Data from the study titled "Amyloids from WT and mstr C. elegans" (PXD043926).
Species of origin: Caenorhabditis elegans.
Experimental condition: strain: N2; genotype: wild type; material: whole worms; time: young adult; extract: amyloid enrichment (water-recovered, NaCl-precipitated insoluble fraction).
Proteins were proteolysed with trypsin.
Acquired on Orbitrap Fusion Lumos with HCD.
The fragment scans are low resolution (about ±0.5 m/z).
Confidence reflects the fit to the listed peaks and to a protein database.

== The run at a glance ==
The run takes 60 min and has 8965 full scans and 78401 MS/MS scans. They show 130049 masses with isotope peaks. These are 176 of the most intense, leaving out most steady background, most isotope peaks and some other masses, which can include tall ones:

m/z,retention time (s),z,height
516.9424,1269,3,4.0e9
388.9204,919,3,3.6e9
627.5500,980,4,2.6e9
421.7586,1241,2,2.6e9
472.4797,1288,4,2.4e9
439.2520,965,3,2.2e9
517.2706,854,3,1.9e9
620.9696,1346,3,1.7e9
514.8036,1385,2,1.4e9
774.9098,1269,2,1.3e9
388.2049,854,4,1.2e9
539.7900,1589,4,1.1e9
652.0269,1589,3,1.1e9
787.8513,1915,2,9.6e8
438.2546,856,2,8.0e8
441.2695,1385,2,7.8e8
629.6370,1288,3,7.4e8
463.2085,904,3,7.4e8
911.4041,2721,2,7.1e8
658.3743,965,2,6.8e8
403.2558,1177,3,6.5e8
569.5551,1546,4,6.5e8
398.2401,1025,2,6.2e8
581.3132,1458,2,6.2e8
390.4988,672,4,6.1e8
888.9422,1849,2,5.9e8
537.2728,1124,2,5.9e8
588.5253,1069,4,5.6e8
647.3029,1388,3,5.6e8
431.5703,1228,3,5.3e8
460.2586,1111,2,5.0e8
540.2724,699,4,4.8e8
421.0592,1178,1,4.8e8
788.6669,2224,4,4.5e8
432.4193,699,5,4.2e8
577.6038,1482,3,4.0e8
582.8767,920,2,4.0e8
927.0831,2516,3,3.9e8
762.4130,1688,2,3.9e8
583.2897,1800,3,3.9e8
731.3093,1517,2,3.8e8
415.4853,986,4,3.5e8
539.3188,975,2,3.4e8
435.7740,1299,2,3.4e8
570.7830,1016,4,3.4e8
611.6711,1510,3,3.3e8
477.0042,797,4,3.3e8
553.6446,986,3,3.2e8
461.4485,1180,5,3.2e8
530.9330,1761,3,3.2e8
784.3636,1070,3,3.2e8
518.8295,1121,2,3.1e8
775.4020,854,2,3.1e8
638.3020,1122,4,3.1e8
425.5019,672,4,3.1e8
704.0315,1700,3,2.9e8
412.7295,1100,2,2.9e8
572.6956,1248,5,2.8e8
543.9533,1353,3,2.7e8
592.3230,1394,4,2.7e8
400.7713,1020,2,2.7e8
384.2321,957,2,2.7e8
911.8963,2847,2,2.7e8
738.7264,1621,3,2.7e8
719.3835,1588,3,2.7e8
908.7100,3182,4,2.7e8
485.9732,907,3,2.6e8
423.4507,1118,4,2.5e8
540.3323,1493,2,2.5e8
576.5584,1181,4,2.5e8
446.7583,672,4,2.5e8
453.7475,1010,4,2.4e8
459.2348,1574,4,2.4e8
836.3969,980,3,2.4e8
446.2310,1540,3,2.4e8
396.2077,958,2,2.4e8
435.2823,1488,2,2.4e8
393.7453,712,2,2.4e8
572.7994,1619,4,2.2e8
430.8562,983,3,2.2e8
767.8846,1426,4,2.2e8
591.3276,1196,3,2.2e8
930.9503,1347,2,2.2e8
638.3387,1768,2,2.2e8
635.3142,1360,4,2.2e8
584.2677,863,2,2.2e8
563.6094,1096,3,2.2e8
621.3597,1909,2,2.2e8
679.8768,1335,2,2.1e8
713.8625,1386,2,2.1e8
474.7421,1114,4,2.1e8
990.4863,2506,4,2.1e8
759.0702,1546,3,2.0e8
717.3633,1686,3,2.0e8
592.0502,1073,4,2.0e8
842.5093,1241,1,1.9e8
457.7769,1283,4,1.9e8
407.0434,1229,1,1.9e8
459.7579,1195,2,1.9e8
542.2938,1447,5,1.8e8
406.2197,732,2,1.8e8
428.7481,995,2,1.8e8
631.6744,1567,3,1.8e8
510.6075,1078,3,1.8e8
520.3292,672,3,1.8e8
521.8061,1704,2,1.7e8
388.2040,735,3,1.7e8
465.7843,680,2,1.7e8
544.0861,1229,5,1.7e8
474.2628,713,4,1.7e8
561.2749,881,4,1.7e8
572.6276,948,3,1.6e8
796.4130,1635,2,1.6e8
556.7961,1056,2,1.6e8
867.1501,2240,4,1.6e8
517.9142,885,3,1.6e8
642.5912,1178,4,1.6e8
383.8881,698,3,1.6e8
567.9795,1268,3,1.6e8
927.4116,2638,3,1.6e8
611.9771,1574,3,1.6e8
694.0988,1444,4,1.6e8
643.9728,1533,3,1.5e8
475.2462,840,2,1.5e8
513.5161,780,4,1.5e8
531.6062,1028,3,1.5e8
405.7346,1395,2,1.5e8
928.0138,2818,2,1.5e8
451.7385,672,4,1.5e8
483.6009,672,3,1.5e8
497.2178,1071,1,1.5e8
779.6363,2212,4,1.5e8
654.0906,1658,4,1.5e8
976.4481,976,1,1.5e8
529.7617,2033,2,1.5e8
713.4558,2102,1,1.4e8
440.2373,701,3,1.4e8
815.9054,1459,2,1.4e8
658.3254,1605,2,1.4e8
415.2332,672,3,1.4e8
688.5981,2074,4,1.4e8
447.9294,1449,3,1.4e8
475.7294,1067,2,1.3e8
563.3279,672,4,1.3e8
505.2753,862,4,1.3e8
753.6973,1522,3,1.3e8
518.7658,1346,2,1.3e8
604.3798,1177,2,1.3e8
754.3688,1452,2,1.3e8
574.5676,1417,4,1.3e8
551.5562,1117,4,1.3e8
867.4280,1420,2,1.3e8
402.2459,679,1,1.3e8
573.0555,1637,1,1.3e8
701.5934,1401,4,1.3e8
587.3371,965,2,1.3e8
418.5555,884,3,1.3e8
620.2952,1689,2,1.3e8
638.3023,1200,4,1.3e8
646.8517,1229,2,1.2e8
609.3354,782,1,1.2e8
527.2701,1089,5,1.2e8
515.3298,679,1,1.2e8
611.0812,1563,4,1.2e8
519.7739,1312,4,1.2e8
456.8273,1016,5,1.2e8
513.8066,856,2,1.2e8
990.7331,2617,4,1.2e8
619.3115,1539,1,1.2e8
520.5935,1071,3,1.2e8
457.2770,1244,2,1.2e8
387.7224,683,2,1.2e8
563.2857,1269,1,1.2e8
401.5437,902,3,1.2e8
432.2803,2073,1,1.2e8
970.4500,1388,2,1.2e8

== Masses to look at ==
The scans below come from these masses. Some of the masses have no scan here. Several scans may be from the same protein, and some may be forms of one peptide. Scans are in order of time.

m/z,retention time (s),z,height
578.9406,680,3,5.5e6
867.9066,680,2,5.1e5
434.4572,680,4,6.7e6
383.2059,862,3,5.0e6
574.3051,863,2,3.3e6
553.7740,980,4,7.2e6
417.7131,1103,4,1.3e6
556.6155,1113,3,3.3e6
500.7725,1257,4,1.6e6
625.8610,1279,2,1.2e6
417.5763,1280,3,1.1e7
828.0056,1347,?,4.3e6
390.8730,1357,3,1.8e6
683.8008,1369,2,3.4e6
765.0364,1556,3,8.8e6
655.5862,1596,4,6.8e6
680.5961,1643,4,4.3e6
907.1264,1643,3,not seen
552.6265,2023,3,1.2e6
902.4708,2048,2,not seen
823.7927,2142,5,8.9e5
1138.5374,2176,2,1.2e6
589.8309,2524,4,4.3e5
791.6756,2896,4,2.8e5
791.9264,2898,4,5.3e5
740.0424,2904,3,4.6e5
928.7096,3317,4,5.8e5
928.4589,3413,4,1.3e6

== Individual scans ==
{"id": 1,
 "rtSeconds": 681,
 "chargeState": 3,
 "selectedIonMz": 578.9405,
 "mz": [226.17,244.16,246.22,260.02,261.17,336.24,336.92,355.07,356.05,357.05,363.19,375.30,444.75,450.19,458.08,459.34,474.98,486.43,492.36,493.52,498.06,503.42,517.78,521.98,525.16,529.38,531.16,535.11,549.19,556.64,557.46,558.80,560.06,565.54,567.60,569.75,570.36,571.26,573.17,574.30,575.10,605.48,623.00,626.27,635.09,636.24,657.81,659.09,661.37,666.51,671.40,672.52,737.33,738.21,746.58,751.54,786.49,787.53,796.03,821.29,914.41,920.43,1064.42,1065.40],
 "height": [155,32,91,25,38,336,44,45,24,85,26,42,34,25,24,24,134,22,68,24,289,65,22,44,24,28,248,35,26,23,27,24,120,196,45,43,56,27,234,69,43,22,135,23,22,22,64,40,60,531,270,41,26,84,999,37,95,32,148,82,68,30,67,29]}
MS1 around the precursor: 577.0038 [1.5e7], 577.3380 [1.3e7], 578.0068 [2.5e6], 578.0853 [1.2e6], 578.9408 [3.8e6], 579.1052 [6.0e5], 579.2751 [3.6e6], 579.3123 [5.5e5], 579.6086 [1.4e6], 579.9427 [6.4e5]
Peak annotations: 246.22: y2 +AR, 375.30: y3 +E, 503.42: y4 +K, 671.40: y6 +PA, 336.24: y6^2, 786.49: y7 +D, 914.41: y8 +Q, 521.98: y9^2 +K, 565.54: y10^2 +S, 623.00: y11^2 +D, 666.51: y12^2 +S, 746.58: y13^2 +C[Carbamidomethyl], 498.06: y13^3, 796.03: y14^2 +V, 531.16: y14^3, 560.06: y15^3 +S, 244.16: b3 +GSV, 821.29: b8, 474.98: b9^2 +Q, 1064.42: b10 +D, 357.05: y3-H2O, 226.17: b3-H2O, 573.17: prec-H2O^3, 672.52: y6 isotope, 787.53: y7 isotope, 1065.40: b10 isotope
ID: GSVC[Carbamidomethyl]SDSKQDPAKEAR
Confidence: 99%
From: Elongation factor 1-alpha (eef-1A.1, P53013)

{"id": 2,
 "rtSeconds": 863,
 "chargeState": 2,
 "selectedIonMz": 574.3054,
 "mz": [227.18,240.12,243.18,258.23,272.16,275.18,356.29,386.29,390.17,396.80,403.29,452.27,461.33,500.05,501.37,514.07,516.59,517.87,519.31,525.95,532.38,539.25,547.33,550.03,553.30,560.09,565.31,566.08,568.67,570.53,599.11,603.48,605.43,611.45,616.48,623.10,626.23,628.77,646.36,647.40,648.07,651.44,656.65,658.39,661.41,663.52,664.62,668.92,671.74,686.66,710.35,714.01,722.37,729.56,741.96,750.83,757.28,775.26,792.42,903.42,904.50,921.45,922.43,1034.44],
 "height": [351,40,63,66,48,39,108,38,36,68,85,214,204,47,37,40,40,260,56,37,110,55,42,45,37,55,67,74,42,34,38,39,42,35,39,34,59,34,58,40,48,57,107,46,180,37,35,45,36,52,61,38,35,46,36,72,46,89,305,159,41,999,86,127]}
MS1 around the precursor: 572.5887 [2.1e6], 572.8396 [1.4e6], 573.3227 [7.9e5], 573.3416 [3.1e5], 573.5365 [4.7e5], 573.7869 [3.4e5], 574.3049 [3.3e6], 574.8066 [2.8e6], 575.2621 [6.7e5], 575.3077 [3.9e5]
Peak annotations: 275.18: y2 +QK, 403.29: y3 +K, 532.38: y4 +E, 661.41: y5 +E, 792.42: y6 +M, 921.45: y7 +E, 461.33: y7^2, 1034.44: y8 +I, 517.87: y8^2, 227.18: b2 +LI, 356.29: b3 +E, 386.29: y3-NH3, 903.42: y7-H2O, 452.27: y7-H2O^2, 922.43: y7 isotope
ID: LIEMEEKQK
Confidence: 99%
From: arginine kinase (CELE_W10C8.5, O45011)

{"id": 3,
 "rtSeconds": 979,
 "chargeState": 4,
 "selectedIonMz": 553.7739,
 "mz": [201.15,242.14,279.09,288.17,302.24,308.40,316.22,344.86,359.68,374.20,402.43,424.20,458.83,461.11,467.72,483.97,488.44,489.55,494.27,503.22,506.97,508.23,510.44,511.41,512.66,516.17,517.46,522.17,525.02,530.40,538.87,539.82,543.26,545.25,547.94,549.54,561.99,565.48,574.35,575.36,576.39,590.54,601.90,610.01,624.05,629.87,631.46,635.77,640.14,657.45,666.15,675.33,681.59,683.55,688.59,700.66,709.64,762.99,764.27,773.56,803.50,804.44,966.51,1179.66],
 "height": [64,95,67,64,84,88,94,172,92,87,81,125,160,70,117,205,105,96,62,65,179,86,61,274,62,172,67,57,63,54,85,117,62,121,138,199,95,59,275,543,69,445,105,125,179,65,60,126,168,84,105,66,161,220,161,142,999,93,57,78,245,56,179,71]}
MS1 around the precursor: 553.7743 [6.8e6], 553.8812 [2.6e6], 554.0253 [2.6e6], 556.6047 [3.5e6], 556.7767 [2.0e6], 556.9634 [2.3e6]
Peak annotations: 374.20: y3 +KAR, 488.44: y4 +N, 575.36: y5 +S, 288.17: y5^2, 688.59: y6 +I, 344.86: y6^2, 803.50: y7 +D, 402.43: y7^2, 966.51: y8 +Y, 483.97: y8^2, 561.99: y10^2 +GV, 1179.66: y11 +G, 590.54: y11^2, 640.14: y12^2 +V, 683.55: y13^2 +S, 635.77: y18^3, 681.59: y19^3 +H, 308.40: b3 +GIH, 494.27: b5 +GE, 316.22: b6^2 +H, 359.68: b7^2 +S, 424.20: b8^2 +E, 467.72: b9^2 +S, 517.46: b10^2 +V, 574.35: b12^2 +GG, 624.05: b13^2 +V, 762.99: b15^2 +YD, 508.23: b10-H2O^2, 565.48: b12-H2O^2, 549.54: prec-H2O^4, 576.39: y5 isotope, 804.44: y7 isotope
ID: GIHGEHSESVGGVYDISNKAR
Confidence: 99%
From: arginine kinase (CELE_W10C8.5, O45011)

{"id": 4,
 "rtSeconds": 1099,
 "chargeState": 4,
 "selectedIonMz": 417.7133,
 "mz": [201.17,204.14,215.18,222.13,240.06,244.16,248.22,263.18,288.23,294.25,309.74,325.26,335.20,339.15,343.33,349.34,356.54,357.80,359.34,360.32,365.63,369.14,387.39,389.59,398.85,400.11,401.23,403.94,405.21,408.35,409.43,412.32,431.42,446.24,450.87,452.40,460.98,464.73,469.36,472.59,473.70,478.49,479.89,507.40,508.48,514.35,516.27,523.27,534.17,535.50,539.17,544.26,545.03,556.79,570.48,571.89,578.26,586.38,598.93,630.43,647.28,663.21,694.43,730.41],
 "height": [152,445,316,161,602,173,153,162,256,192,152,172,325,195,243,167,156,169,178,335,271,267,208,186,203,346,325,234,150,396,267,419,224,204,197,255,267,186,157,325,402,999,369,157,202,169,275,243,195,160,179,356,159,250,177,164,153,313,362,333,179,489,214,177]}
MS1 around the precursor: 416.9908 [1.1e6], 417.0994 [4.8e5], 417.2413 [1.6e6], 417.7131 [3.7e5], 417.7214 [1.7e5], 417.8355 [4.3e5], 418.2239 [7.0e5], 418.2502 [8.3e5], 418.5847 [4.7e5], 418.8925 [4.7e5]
Peak annotations: 204.14: y2 +GK, 335.20: y3 +M, 460.98: y8^2, 598.93: y10^2 +FE, 215.18: b2 +TI, 446.24: y4-H2O, 730.41: b6-H2O, 663.21: y6 or y11^2
ID: TIEKFEKEAQEMGK
Confidence: 98%
From: Elongation factor 1-alpha (eef-1A.1, P53013)

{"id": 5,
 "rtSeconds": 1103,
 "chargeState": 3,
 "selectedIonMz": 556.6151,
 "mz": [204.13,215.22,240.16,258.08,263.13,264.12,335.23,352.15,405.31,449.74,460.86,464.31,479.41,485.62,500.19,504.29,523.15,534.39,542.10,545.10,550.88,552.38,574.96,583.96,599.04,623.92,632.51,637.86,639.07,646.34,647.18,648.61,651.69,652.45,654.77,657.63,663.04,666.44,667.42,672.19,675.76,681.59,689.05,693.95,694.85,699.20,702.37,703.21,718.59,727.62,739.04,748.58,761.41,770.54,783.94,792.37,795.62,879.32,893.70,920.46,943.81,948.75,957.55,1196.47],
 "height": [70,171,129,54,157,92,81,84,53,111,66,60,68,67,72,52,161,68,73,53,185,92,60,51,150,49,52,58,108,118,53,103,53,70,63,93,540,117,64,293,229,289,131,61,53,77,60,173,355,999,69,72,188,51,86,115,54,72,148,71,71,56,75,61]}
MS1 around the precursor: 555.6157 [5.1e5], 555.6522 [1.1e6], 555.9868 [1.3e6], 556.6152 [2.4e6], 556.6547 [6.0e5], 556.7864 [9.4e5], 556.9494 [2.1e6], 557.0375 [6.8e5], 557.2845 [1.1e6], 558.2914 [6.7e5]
Same neutral mass as scan 4, in a different charge state and at about the same time. The peaks in common include scan 4's b2, y2, y3, y8^2 and y10^2.
Peak annotations: 204.13: y2 +GK, 335.23: y3 +M, 464.31: y4 +E, 792.37: y7 +EAQ, 920.46: y8 +K, 460.86: y8^2, 1196.47: y10 +FE, 599.04: y10^2, 663.04: y11^2 +K, 727.62: y12^2 +E, 783.94: y13^2 +I, 523.15: y13^3, 215.22: b2 +TI, 748.58: b6, 761.41: b13^2, 646.34: y6-NH3, 718.59: y12-H2O^2, 550.88: prec-H2O^3, 647.18: y6-NH3 isotope
ID: TIEKFEKEAQEMGK
Confidence: 99%
From: Elongation factor 1-alpha (eef-1A.1, P53013)

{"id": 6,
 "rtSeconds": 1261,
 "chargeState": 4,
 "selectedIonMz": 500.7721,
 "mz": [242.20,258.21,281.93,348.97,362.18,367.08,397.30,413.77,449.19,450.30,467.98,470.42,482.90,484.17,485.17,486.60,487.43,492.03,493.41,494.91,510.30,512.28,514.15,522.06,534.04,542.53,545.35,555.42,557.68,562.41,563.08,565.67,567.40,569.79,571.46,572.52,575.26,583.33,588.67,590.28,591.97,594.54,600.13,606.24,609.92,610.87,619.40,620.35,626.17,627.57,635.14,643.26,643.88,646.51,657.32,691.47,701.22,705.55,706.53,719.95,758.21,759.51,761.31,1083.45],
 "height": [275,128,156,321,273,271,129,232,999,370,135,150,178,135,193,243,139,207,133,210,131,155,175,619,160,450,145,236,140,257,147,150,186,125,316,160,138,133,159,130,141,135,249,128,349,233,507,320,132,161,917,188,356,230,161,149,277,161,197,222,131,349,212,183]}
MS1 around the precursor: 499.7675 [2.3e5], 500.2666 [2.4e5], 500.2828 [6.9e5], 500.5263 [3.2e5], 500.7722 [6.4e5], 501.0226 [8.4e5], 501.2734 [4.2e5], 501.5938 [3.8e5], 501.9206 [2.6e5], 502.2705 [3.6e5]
Peak annotations: 362.18: y3 +SQK, 449.19: y4 +S, 562.41: y5 +L, 619.40: y6 +G, 467.98: y9^2 +SDL, 588.67: y11^2 +KL, 534.04: b10^2, 635.14: b12^2 +SD, 691.47: b13^2 +L, 719.95: b14^2 +G, 545.35: y5-NH3, 450.30: y4 isotope
ID: GKPLADDQKLSDLGLSSQK
Confidence: 99%
From: Probable very-long-chain enoyl-CoA reductase art-1 (art-1, Q9N5Y2)

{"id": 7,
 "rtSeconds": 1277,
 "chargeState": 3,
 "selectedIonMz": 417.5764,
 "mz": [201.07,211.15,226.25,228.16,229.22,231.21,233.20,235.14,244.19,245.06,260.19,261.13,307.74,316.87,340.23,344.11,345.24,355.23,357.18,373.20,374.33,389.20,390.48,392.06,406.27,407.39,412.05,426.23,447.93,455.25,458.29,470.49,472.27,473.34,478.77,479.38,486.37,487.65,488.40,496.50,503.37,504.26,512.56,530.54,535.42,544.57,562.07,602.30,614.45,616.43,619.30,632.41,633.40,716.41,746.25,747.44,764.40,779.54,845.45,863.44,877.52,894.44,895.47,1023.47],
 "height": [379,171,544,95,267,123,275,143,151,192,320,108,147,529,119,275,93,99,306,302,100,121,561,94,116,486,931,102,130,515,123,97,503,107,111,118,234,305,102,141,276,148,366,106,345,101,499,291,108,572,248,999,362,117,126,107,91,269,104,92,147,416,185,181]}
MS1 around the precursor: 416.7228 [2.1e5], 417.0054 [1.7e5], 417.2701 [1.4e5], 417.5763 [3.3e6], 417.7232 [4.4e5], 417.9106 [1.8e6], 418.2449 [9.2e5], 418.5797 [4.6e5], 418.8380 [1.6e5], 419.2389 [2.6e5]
Peak annotations: 260.19: y2 +LK, 407.39: y3 +F, 535.42: y4 +K, 632.41: y5 +P, 316.87: y5^2, 779.54: y6 +F, 390.48: y6^2, 894.44: y7 +D, 447.93: y7^2, 1023.47: y8 +E, 512.56: y8^2, 562.07: y9^2 +V, 228.16: b2 +KV, 357.18: b3 +E, 472.27: b4 +D, 619.30: b5 +F, 716.41: b6 +P, 496.50: b8^2 +KF, 877.52: y7-NH3, 211.15: b2-NH3, 340.23: b3-NH3, 455.25: b4-NH3, 473.34: b4 isotope, 633.40: y5 isotope, 895.47: y7 isotope
ID: KVEDFPKFLK
Confidence: 99%
From: Elongation factor 1-alpha (eef-1A.1, P53013)

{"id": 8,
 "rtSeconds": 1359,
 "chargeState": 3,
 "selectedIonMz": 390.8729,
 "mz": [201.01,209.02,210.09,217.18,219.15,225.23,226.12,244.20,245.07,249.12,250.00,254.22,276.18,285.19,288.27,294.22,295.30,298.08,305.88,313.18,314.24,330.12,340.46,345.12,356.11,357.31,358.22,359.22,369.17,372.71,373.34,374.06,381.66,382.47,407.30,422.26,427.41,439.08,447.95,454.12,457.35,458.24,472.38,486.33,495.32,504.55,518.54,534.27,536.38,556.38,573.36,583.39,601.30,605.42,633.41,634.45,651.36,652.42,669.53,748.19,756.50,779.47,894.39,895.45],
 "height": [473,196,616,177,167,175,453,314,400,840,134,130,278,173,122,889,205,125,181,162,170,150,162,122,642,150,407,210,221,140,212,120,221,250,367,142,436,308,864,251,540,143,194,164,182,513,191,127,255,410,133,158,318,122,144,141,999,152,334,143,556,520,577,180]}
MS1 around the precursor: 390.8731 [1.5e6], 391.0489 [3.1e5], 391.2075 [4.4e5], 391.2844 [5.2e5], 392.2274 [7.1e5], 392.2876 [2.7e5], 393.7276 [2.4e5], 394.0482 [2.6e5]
Peak annotations: 294.22: y2 +FK, 407.30: y3 +L, 536.38: y4 +E, 651.36: y5 +D, 779.47: y6 +K, 894.39: y7 +D, 447.95: y7^2, 504.55: y8^2 +L, 276.18: y2-H2O, 249.12: a2, 652.42: y5 isotope, 895.45: y7 isotope
ID: YLDKDELFK
Confidence: 99%
From: Serine palmitoyltransferase 1 (sptl-1, P91079)

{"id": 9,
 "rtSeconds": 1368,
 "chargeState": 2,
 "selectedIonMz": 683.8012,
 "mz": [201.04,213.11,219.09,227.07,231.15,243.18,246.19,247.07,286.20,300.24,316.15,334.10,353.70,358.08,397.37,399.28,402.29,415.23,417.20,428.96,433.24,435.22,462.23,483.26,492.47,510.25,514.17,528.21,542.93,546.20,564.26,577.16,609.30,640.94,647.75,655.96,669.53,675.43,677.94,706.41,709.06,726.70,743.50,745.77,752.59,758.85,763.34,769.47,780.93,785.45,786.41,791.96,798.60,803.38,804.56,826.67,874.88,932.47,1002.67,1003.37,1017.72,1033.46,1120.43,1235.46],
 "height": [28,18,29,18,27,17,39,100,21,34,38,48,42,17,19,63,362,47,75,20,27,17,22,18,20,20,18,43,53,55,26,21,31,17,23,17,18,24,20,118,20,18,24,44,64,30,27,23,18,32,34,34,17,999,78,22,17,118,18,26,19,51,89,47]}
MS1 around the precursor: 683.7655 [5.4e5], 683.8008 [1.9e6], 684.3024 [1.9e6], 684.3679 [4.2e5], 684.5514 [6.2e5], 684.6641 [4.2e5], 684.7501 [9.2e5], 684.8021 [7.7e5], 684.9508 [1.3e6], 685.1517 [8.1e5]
Peak annotations: 246.19: y2 +AR, 462.23: y4 +SE, 609.30: y5 +F, 706.41: y6 +P, 353.70: y6^2, 803.38: y7 +P, 402.29: y7^2, 932.47: y8 +E, 1033.46: y9 +T, 1120.43: y10 +S, 1235.46: y11 +D, 247.07: b2 +MD, 334.10: b3 +S, 564.26: b5 +TE, 785.45: y7-H2O, 786.41: y7-NH3, 316.15: b3-H2O, 417.20: b4-H2O, 546.20: b5-H2O, 219.09: a2, 804.56: y7 isotope
ID: MDSTEPPFSEAR
Confidence: 99%
From: Elongation factor 1-alpha (eef-1A.1, P53013)

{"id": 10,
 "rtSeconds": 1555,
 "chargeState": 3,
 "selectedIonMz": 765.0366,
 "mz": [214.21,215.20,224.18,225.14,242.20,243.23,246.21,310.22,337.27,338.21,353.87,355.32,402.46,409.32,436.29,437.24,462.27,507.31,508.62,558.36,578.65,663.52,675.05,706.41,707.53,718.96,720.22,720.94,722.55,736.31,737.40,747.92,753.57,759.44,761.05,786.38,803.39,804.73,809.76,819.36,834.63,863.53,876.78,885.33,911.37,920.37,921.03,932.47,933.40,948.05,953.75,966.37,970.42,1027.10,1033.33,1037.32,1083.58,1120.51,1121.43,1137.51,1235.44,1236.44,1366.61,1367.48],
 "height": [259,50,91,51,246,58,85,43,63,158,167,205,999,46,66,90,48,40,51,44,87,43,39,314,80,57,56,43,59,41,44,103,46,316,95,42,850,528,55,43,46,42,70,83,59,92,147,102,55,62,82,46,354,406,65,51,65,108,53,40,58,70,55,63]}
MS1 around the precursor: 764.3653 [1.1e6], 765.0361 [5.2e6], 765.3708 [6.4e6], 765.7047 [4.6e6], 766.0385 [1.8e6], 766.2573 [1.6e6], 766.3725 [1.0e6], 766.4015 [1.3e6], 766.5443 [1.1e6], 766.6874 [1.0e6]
Compared with scan 9, the neutral mass is about 926.50 Da heavier. Recurring here: scan 9's y2, y4, y6, y6^2, y7, y7^2, y8 and y10.
Peak annotations: 246.21: y2 +AR, 462.27: y4 +SE, 706.41: y6 +PF, 353.87: y6^2, 803.39: y7 +P, 402.46: y7^2, 932.47: y8 +E, 1120.51: y10 +ST, 1366.61: y12 +MD, 747.92: y13^2 +K, 804.73: y14^2 +N, 885.33: y15^2 +C[Carbamidomethyl], 920.37: y16^2 +A, 970.42: y17^2 +V, 242.20: b2 +QL, 355.32: b3 +I, 786.38: y7-NH3, 224.18: b2-H2O, 337.27: b3-H2O, 338.21: b3-NH3, 436.29: b4-H2O, 437.24: b4-NH3, 507.31: b5-H2O, 214.21: a2, 578.65: b10-H2O^2 or b10-NH3^2, 759.44: prec-H2O^3, 707.53: y6 isotope, 933.40: y8 isotope, 1121.43: y10 isotope
ID: QLIVAC[Carbamidomethyl]NKMDSTEPPFSEAR
Confidence: 99%
From: Elongation factor 1-alpha (eef-1A.1, P53013)

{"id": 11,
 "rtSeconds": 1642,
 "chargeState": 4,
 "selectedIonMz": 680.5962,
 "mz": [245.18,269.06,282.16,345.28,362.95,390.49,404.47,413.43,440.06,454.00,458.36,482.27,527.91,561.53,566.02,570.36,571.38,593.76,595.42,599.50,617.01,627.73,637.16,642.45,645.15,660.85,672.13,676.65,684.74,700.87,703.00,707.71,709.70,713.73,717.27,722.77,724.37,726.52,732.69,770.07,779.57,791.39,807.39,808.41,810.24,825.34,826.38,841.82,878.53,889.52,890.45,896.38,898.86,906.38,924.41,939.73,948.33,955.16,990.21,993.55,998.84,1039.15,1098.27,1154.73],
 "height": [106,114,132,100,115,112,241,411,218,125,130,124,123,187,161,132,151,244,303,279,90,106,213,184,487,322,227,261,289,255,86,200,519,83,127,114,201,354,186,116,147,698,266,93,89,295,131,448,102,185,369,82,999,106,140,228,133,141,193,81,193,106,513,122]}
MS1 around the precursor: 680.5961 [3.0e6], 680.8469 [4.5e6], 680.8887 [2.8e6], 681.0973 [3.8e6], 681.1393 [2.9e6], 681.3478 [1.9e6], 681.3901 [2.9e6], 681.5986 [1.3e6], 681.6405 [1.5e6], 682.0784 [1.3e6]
Peak annotations: 345.28: y3 +LGR, 458.36: y4 +I, 571.38: y5 +L, 642.45: y6 +A, 779.57: y7 +H, 390.49: y7^2, 878.53: y8 +V, 993.55: y9 +D, 566.02: y10^2 +H, 645.15: y12^2 +GT, 709.70: y13^2 +E, 791.39: y14^2 +Y, 527.91: y14^3, 841.82: y15^2 +T, 898.86: y16^2 +N, 599.50: y16^3, 948.33: y17^2 +V, 998.84: y18^2 +T, 269.06: b2 +HM, 482.27: b4 +VN, 595.42: b5 +L, 724.37: b6 +E, 362.95: b6^2, 825.34: b7 +T, 413.43: b7^2, 924.41: b8 +V, 807.39: b7-H2O, 906.38: b8-H2O, 561.53: y15^3 or b10-H2O^2, 808.41: b7-H2O isotope, 826.38: b7 isotope
ID: HMVNLETVNTYEGTHDVHALILGR
Confidence: 99%
From: Probable glutaryl-CoA dehydrogenase, mitochondrial (F54D5.7, Q20772)

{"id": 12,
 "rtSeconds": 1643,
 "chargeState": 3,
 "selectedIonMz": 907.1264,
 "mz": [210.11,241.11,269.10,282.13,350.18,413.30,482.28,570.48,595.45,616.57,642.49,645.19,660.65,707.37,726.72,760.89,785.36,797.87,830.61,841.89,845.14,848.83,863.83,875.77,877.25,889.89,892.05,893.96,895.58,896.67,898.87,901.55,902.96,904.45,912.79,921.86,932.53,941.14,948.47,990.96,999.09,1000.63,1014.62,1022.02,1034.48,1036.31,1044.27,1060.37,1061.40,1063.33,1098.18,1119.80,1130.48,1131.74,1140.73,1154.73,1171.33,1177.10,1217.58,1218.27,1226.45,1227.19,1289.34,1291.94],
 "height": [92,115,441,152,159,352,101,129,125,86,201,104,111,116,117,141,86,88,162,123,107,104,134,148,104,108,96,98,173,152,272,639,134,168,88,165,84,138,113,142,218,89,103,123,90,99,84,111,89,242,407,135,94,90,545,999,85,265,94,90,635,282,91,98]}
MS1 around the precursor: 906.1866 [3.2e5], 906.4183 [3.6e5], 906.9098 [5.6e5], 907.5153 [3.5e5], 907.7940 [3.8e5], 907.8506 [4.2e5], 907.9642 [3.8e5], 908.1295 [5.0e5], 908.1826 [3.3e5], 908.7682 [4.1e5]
Same neutral mass as scan 11, at another charge and at about the same time. Recurring here: scan 11's b4, b5, b7^2, y6, y12^2, y15^2, y16^2 and y17^2.
Peak annotations: 642.49: y6, 1130.48: y10, 616.57: y11^2 +T, 645.19: y12^2 +G, 841.89: y15^2 +TYE, 898.87: y16^2 +N, 948.47: y17^2 +V, 1063.33: y19^2 +ET, 1119.80: y20^2 +L, 1177.10: y21^2 +N, 1226.45: y22^2 +V, 1291.94: y23^2 +M, 269.10: b2 +HM, 482.28: b4 +VN, 595.45: b5 +L, 413.30: b7^2 +ET, 863.83: b15^2, 921.86: b16^2 +D, 1131.74: b20^2, 350.18: b3-H2O, 241.11: a2, 707.37: b6-NH3 or b12-H2O^2, 901.55: prec-H2O^3
ID: HMVNLETVNTYEGTHDVHALILGR
Confidence: 99%
From: Probable glutaryl-CoA dehydrogenase, mitochondrial (F54D5.7, Q20772)

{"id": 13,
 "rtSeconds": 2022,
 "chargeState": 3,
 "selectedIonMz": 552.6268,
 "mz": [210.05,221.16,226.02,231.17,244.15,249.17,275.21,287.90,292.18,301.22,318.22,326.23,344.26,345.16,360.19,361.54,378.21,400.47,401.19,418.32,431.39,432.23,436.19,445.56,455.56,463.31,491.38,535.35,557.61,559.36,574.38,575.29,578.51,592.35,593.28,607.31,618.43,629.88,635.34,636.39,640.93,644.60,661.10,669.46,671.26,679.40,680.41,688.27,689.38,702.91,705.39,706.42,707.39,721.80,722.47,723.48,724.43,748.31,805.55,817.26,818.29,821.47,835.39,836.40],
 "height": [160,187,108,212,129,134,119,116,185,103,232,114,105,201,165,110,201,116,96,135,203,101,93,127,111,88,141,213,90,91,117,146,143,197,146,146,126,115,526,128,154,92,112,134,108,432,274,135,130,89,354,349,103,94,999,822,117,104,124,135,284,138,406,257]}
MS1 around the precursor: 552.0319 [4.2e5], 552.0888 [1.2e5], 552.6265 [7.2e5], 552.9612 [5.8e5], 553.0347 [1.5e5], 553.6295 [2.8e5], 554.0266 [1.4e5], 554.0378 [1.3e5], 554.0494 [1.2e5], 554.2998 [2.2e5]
Peak annotations: 318.22: y2 +K[Carbamyl]K, 431.39: y3 +I, 578.51: y4 +F, 635.34: y5 +G, 722.47: y6 +S, 821.47: y7 +V, 249.17: b2 +FT, 378.21: b3 +E, 491.38: b4 +I, 592.35: b5 +T, 835.39: b7 +NE, 418.32: b7^2, 301.22: y2-NH3, 618.43: y5-NH3, 705.39: y6-NH3, 231.17: b2-H2O, 360.19: b3-H2O, 221.16: a2, 636.39: y5 isotope, 836.40: b7 isotope
ID: FTEITNEVSGFIK[Carbamyl]K
Confidence: 90%
From: Elongation factor 1-alpha (eef-1A.1, P53013)

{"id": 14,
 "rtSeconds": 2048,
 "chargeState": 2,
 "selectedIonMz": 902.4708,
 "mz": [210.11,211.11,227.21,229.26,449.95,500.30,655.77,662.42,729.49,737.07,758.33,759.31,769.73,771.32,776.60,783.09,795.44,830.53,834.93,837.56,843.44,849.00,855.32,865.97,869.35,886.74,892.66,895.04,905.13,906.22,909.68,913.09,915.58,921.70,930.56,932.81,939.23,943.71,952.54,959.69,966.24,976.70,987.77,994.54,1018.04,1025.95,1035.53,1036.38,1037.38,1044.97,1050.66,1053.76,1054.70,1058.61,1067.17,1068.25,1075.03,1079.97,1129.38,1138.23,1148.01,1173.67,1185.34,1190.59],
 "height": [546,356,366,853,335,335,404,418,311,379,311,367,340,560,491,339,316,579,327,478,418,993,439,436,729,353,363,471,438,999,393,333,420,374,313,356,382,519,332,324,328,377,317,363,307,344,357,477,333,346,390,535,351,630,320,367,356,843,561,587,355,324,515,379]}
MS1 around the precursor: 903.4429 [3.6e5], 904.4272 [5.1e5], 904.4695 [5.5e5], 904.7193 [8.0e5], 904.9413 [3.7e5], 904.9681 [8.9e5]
Peak annotations: none
ID: no reliable match

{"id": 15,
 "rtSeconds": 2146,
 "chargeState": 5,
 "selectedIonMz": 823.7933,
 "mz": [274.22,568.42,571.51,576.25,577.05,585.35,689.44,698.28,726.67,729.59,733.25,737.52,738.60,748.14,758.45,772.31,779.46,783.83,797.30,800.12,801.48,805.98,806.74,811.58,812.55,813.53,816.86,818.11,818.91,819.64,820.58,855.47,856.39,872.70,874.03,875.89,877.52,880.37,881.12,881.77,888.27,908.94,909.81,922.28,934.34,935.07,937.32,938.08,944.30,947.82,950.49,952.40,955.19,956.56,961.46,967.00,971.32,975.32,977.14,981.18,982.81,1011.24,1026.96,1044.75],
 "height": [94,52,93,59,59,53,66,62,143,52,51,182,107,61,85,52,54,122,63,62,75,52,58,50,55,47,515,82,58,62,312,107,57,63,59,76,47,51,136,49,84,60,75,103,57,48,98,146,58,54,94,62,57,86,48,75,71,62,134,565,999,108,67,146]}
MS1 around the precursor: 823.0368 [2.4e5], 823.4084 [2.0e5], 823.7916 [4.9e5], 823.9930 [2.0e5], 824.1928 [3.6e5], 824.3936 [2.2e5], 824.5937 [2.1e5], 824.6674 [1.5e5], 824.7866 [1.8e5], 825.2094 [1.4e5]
Peak annotations: none
ID: unknown

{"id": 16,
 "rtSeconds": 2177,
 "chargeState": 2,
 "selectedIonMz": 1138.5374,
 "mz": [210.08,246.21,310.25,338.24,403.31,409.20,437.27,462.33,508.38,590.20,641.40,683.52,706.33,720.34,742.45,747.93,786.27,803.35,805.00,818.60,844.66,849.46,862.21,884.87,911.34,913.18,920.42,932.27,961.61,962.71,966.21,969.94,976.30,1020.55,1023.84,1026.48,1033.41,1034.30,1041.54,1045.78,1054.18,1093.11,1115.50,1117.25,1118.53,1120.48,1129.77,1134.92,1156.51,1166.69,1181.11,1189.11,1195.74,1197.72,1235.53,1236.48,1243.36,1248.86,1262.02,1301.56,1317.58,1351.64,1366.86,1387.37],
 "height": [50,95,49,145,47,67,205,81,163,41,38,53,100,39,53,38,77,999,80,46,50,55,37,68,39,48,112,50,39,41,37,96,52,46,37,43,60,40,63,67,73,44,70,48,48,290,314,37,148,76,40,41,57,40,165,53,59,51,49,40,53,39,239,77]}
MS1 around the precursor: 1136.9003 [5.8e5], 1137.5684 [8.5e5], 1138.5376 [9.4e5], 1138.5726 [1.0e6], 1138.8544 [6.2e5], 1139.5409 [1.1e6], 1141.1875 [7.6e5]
Compared with scan 10, the neutral mass is about 17.03 Da lighter. Shared peaks include that scan's y6, y7, y10, y13^2, y14^2, y15^2, y16^2 and y17^2. Shifted by that mass: scan 10's b3 to 338.24.
Peak annotations: 246.21: y2 +AR, 462.33: y4 +SE, 706.33: y6 +PF, 803.35: y7 +P, 1033.41: y9 +TE, 1120.48: y10 +S, 1235.53: y11 +D, 747.93: y13^2 +KM, 805.00: y14^2 +N, 884.87: y15^2 +C[Carbamidomethyl], 920.42: y16^2 +A, 969.94: y17^2 +V, 1026.48: y18^2 +I, 338.24: b3 +[Gln->pyro-Glu]-QLI, 437.27: b4 +V, 508.38: b5 +A, 1041.54: b9, 1156.51: b10 +D, 310.25: a3, 409.20: a4, 1129.77: prec-H2O^2, 1034.30: y9 isotope, 1236.48: y11 isotope
ID: [Gln->pyro-Glu]-QLIVAC[Carbamidomethyl]NKMDSTEPPFSEAR
Confidence: 99%
From: Elongation factor 1-alpha (eef-1A.1, P53013)

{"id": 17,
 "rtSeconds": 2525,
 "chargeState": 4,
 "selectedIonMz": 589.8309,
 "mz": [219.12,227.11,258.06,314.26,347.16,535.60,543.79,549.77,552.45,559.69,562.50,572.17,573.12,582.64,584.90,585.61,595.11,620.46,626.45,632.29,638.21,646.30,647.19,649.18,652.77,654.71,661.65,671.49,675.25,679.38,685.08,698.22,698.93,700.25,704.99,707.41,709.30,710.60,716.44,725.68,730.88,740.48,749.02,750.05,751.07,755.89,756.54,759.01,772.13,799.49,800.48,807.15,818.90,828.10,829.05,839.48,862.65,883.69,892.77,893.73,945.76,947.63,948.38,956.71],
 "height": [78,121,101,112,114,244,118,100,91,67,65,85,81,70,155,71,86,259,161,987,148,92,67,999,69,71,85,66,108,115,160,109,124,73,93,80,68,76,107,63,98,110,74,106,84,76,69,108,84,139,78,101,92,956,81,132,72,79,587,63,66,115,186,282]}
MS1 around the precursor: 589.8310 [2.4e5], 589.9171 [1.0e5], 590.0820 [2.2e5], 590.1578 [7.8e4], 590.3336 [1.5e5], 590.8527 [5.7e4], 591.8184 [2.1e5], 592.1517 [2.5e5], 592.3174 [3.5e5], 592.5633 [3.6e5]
Peak annotations: 572.17: y5, 584.90: y10^2, 620.46: y11^2 +A, 649.18: y12^2 +G, 698.93: y13^2 +V, 755.89: y14^2 +D, 799.49: y15^2 +S, 828.10: y16^2 +G, 552.45: y16^3, 638.21: y18^3 +QE, 227.11: b2 +II, 892.77: y17^2 or b17^2, 956.71: y18^2 or y8
ID: IISMQEGSDVGAVLDRLIKGVR
Confidence: 99%
From: arginine kinase (CELE_W10C8.5, O45011)

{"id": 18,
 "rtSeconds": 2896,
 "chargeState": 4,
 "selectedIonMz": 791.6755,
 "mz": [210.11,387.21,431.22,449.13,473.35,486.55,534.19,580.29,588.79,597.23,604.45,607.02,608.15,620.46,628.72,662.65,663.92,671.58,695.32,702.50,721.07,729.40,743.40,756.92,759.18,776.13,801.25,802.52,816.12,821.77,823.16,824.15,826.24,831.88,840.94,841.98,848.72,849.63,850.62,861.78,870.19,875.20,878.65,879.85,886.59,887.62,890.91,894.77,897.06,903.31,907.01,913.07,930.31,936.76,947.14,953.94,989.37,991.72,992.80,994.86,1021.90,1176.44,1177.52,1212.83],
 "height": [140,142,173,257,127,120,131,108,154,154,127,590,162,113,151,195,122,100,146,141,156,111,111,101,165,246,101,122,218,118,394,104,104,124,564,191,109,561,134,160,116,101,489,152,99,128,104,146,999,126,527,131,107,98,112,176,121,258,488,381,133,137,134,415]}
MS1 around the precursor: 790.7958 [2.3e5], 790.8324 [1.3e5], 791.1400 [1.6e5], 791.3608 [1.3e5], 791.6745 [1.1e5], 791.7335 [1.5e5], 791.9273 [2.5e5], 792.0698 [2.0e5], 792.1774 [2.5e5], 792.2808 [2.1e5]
Peak annotations: 387.21: y3 +VLR, 702.50: y6 +SID, 1212.83: y11, 607.02: y11^2, 671.58: y12^2 +E, 721.07: y13^2 +V, 823.16: y15^2 +GF, 994.86: y18^2 +PVF, 840.94: y22^3, 878.65: y23^3 +L, 992.80: y26^3 +DNL, 1176.44: b10, 588.79: b10^2
ID: TSDNLLYRVNPVFGFVEPGDKLSIDVLR
Confidence: 90%
From: Major sperm protein (CELE_F21H7.5, O45386)

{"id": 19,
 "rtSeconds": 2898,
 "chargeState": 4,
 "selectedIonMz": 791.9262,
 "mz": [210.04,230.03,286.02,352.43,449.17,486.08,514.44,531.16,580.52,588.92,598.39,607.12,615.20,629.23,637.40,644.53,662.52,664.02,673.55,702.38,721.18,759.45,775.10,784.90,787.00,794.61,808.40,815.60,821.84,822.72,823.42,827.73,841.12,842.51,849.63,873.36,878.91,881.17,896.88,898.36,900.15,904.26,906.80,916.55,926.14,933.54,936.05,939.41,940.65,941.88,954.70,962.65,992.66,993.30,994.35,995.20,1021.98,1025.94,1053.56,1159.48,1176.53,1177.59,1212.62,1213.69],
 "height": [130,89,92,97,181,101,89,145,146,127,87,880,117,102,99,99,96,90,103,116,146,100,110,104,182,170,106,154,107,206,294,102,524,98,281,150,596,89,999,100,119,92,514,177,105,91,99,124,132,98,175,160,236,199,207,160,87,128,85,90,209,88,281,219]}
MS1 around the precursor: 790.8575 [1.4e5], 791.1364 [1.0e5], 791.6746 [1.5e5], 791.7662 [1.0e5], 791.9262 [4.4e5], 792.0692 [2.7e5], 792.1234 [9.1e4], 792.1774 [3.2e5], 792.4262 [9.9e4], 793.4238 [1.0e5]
Peak annotations: 615.20: y5, 702.38: y6 +S, 1212.62: y11, 607.12: y11^2, 794.61: y14^2 +FVE, 896.88: y16^2 +FG, 994.35: y18^2 +PV, 841.12: y22^3, 878.91: y23^3 +L, 992.66: y26^3 +DNL, 531.16: b5, 1176.53: b10, 588.92: b10^2, 637.40: b11^2 +P, 1053.56: b19^2, 286.02: b3-H2O, 1159.48: b10-NH3, 1177.59: b10 isotope, 1213.69: y11 isotope
ID: TSDNLLYRVNPVFGFVEPGDKLSIDVLR isolated at M+1
Confidence: 99%
From: Major sperm protein (CELE_F21H7.5, O45386)

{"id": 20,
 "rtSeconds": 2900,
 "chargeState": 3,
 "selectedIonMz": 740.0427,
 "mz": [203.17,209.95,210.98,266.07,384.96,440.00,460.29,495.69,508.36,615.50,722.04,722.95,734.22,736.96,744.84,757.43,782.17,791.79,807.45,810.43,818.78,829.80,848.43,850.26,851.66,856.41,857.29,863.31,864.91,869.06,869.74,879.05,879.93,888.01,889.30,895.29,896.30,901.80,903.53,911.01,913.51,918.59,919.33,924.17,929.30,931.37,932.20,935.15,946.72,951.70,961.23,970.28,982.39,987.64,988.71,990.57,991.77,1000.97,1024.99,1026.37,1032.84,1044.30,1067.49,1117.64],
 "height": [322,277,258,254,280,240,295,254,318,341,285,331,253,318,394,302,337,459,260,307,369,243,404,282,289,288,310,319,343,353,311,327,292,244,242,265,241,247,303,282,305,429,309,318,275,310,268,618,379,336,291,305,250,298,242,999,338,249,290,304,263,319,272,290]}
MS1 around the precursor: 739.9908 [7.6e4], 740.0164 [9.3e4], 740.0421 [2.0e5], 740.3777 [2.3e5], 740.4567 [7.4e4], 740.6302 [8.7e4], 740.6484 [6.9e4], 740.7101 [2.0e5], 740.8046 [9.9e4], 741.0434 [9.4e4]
Peak annotations: 203.17: y2 +AL, 615.50: y5 +HQF, 856.41: y7 +IQ, 987.64: y8 +M, 209.95: b4^2, 919.33: b8, 990.57: b9 +A, 495.69: b9^2, 935.15: b16^2, 1044.30: b18^2 +FA, 460.29: y4-H2O or b8^2, 734.22: prec-H2O^3
ID: AAFKGEWEALQMIQHQFAL
Confidence: 65%
Other contenders: something else, 35%
From: ER membrane protein complex subunit 3 (emc-3, Q9U1X6), if the peptide is right

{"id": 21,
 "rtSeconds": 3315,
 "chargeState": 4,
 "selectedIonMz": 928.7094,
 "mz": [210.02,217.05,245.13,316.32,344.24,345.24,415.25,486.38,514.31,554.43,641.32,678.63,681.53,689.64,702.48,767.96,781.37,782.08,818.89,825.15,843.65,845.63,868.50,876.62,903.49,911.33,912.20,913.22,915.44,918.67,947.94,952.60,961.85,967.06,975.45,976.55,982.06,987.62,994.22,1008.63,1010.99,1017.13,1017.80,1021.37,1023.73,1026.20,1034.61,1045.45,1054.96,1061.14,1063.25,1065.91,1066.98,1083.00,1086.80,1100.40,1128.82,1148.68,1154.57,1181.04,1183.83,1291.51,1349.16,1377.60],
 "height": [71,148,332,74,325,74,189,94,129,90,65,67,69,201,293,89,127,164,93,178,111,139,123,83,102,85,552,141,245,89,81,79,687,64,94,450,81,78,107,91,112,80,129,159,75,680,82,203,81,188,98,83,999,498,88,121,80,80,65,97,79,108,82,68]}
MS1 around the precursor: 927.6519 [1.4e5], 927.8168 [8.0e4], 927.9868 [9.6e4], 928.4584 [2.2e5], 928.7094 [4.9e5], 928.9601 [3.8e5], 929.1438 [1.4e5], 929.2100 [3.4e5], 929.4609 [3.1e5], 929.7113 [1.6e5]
Peak annotations: 845.63: y7, 702.48: y11^2, 767.96: y12^2 +M, 961.85: y16^2, 1026.20: y17^2 +E, 1083.00: y18^2 +L, 1291.51: y22^2, 1066.98: y28^3, 1181.04: y31^3 +PFV, 415.25: b4, 514.31: b5 +V, 868.50: b9, 1154.57: b22^2, 486.38: a5, 987.62: a10, 1148.68: y19^2 or y30^3
ID: AVPFVPISGFNGDNMLEVSSN[Deamidated]MPWFKGWAVERK isolated at M+1
Confidence: 70%
Other contenders: AVPFVPISGFN[Deamidated]GDNMLEVSSNMPWFKGWAVERK isolated at M+1, 15%; something else, 15%
From: Elongation factor 1-alpha (eef-1A.1, P53013)

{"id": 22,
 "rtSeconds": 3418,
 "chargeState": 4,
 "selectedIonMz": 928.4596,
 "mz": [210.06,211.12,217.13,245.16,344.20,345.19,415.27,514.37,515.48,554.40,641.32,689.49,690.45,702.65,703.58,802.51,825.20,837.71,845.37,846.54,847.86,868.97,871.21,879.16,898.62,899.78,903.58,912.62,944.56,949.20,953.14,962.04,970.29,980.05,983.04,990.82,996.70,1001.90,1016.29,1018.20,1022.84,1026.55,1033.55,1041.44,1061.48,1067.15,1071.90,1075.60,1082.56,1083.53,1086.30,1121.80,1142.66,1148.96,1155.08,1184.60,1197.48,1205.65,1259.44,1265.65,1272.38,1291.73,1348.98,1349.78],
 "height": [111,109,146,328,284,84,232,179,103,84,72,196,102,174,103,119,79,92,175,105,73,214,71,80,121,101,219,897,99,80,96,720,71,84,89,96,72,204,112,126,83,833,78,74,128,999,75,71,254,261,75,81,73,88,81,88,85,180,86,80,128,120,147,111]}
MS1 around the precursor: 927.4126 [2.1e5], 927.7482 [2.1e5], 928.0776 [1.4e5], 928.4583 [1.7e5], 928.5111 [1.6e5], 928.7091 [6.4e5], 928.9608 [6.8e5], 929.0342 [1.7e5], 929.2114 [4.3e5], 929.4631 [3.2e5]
Peak annotations: 845.37: y7, 702.65: y11^2, 868.97: y14^2 +SN[Deamidated]M, 912.62: y15^2 +S, 962.04: y16^2 +V, 1026.55: y17^2 +E, 1083.53: y18^2 +L, 1205.65: y20^2 +NM, 1291.73: y22^2 +GD, 1348.98: y23^2 +N, 996.70: y26^3 +SGF, 415.27: b4, 514.37: b5 +V, 944.56: b18^2, 953.14: y16-H2O^2, 1148.96: y19^2 or y30^3, 846.54: y7 isotope
ID: AVPFVPISGFNGDNMLEVSSN[Deamidated]MPWFKGWAVERK
Confidence: 80%
Other contenders: something else, 20%
From: Elongation factor 1-alpha (eef-1A.1, P53013), if the peptide is right

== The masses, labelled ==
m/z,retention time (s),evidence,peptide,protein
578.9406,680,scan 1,GSVC[Carbamidomethyl]SDSKQDPAKEAR,eef-1A.1
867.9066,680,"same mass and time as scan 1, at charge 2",GSVC[Carbamidomethyl]SDSKQDPAKEAR,eef-1A.1
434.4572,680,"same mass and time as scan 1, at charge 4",GSVC[Carbamidomethyl]SDSKQDPAKEAR,eef-1A.1
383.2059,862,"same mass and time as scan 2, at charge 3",LIEMEEKQK,arginine kinase (O45011)
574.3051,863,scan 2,LIEMEEKQK,arginine kinase (O45011)
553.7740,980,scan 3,GIHGEHSESVGGVYDISNKAR,arginine kinase (O45011)
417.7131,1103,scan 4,TIEKFEKEAQEMGK,eef-1A.1
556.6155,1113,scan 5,TIEKFEKEAQEMGK,eef-1A.1
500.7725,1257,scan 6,GKPLADDQKLSDLGLSSQK,art-1
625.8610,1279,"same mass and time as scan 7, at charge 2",KVEDFPKFLK,eef-1A.1
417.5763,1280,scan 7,KVEDFPKFLK,eef-1A.1
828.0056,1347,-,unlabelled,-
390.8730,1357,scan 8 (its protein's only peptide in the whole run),YLDKDELFK,sptl-1 (rests on one peptide)
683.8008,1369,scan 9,MDSTEPPFSEAR,eef-1A.1
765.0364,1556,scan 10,QLIVAC[Carbamidomethyl]NKMDSTEPPFSEAR,eef-1A.1
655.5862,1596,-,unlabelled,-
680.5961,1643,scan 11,HMVNLETVNTYEGTHDVHALILGR,F54D5.7
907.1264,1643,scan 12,HMVNLETVNTYEGTHDVHALILGR,F54D5.7
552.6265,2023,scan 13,FTEITNEVSGFIK[Carbamyl]K,eef-1A.1
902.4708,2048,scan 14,unlabelled,-
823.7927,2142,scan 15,unlabelled,-
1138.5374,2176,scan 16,[Gln->pyro-Glu]-QLIVAC[Carbamidomethyl]NKMDSTEPPFSEAR,eef-1A.1
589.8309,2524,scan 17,IISMQEGSDVGAVLDRLIKGVR,arginine kinase (O45011)
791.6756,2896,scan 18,TSDNLLYRVNPVFGFVEPGDKLSIDVLR,Major sperm protein (O45386)
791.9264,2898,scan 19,TSDNLLYRVNPVFGFVEPGDKLSIDVLR isolated at M+1,Major sperm protein (O45386)
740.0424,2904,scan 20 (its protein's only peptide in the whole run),AAFKGEWEALQMIQHQFAL (uncertain),"emc-3, if the peptide is right (rests on one peptide)"
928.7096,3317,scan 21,AVPFVPISGFNGDNMLEVSSN[Deamidated]MPWFKGWAVERK isolated at M+1 (uncertain),eef-1A.1
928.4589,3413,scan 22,AVPFVPISGFNGDNMLEVSSN[Deamidated]MPWFKGWAVERK (uncertain),"eef-1A.1, if the peptide is right"

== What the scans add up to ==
- Scans 1, 4, 5, 7, 9, 10, 13, 16 and 21: 7 peptides of Elongation factor 1-alpha (eef-1A.1, P53013). These scans cover residues 38-51, 147-180, 187-219, 323-338 and 386-395 of its 463 residues. Scan 22 may belong here too.
- Scans 2, 3 and 17: 3 peptides of arginine kinase (CELE_W10C8.5, O45011). These scans cover residues 273-294, 352-372 and 391-399 of its 399 residues.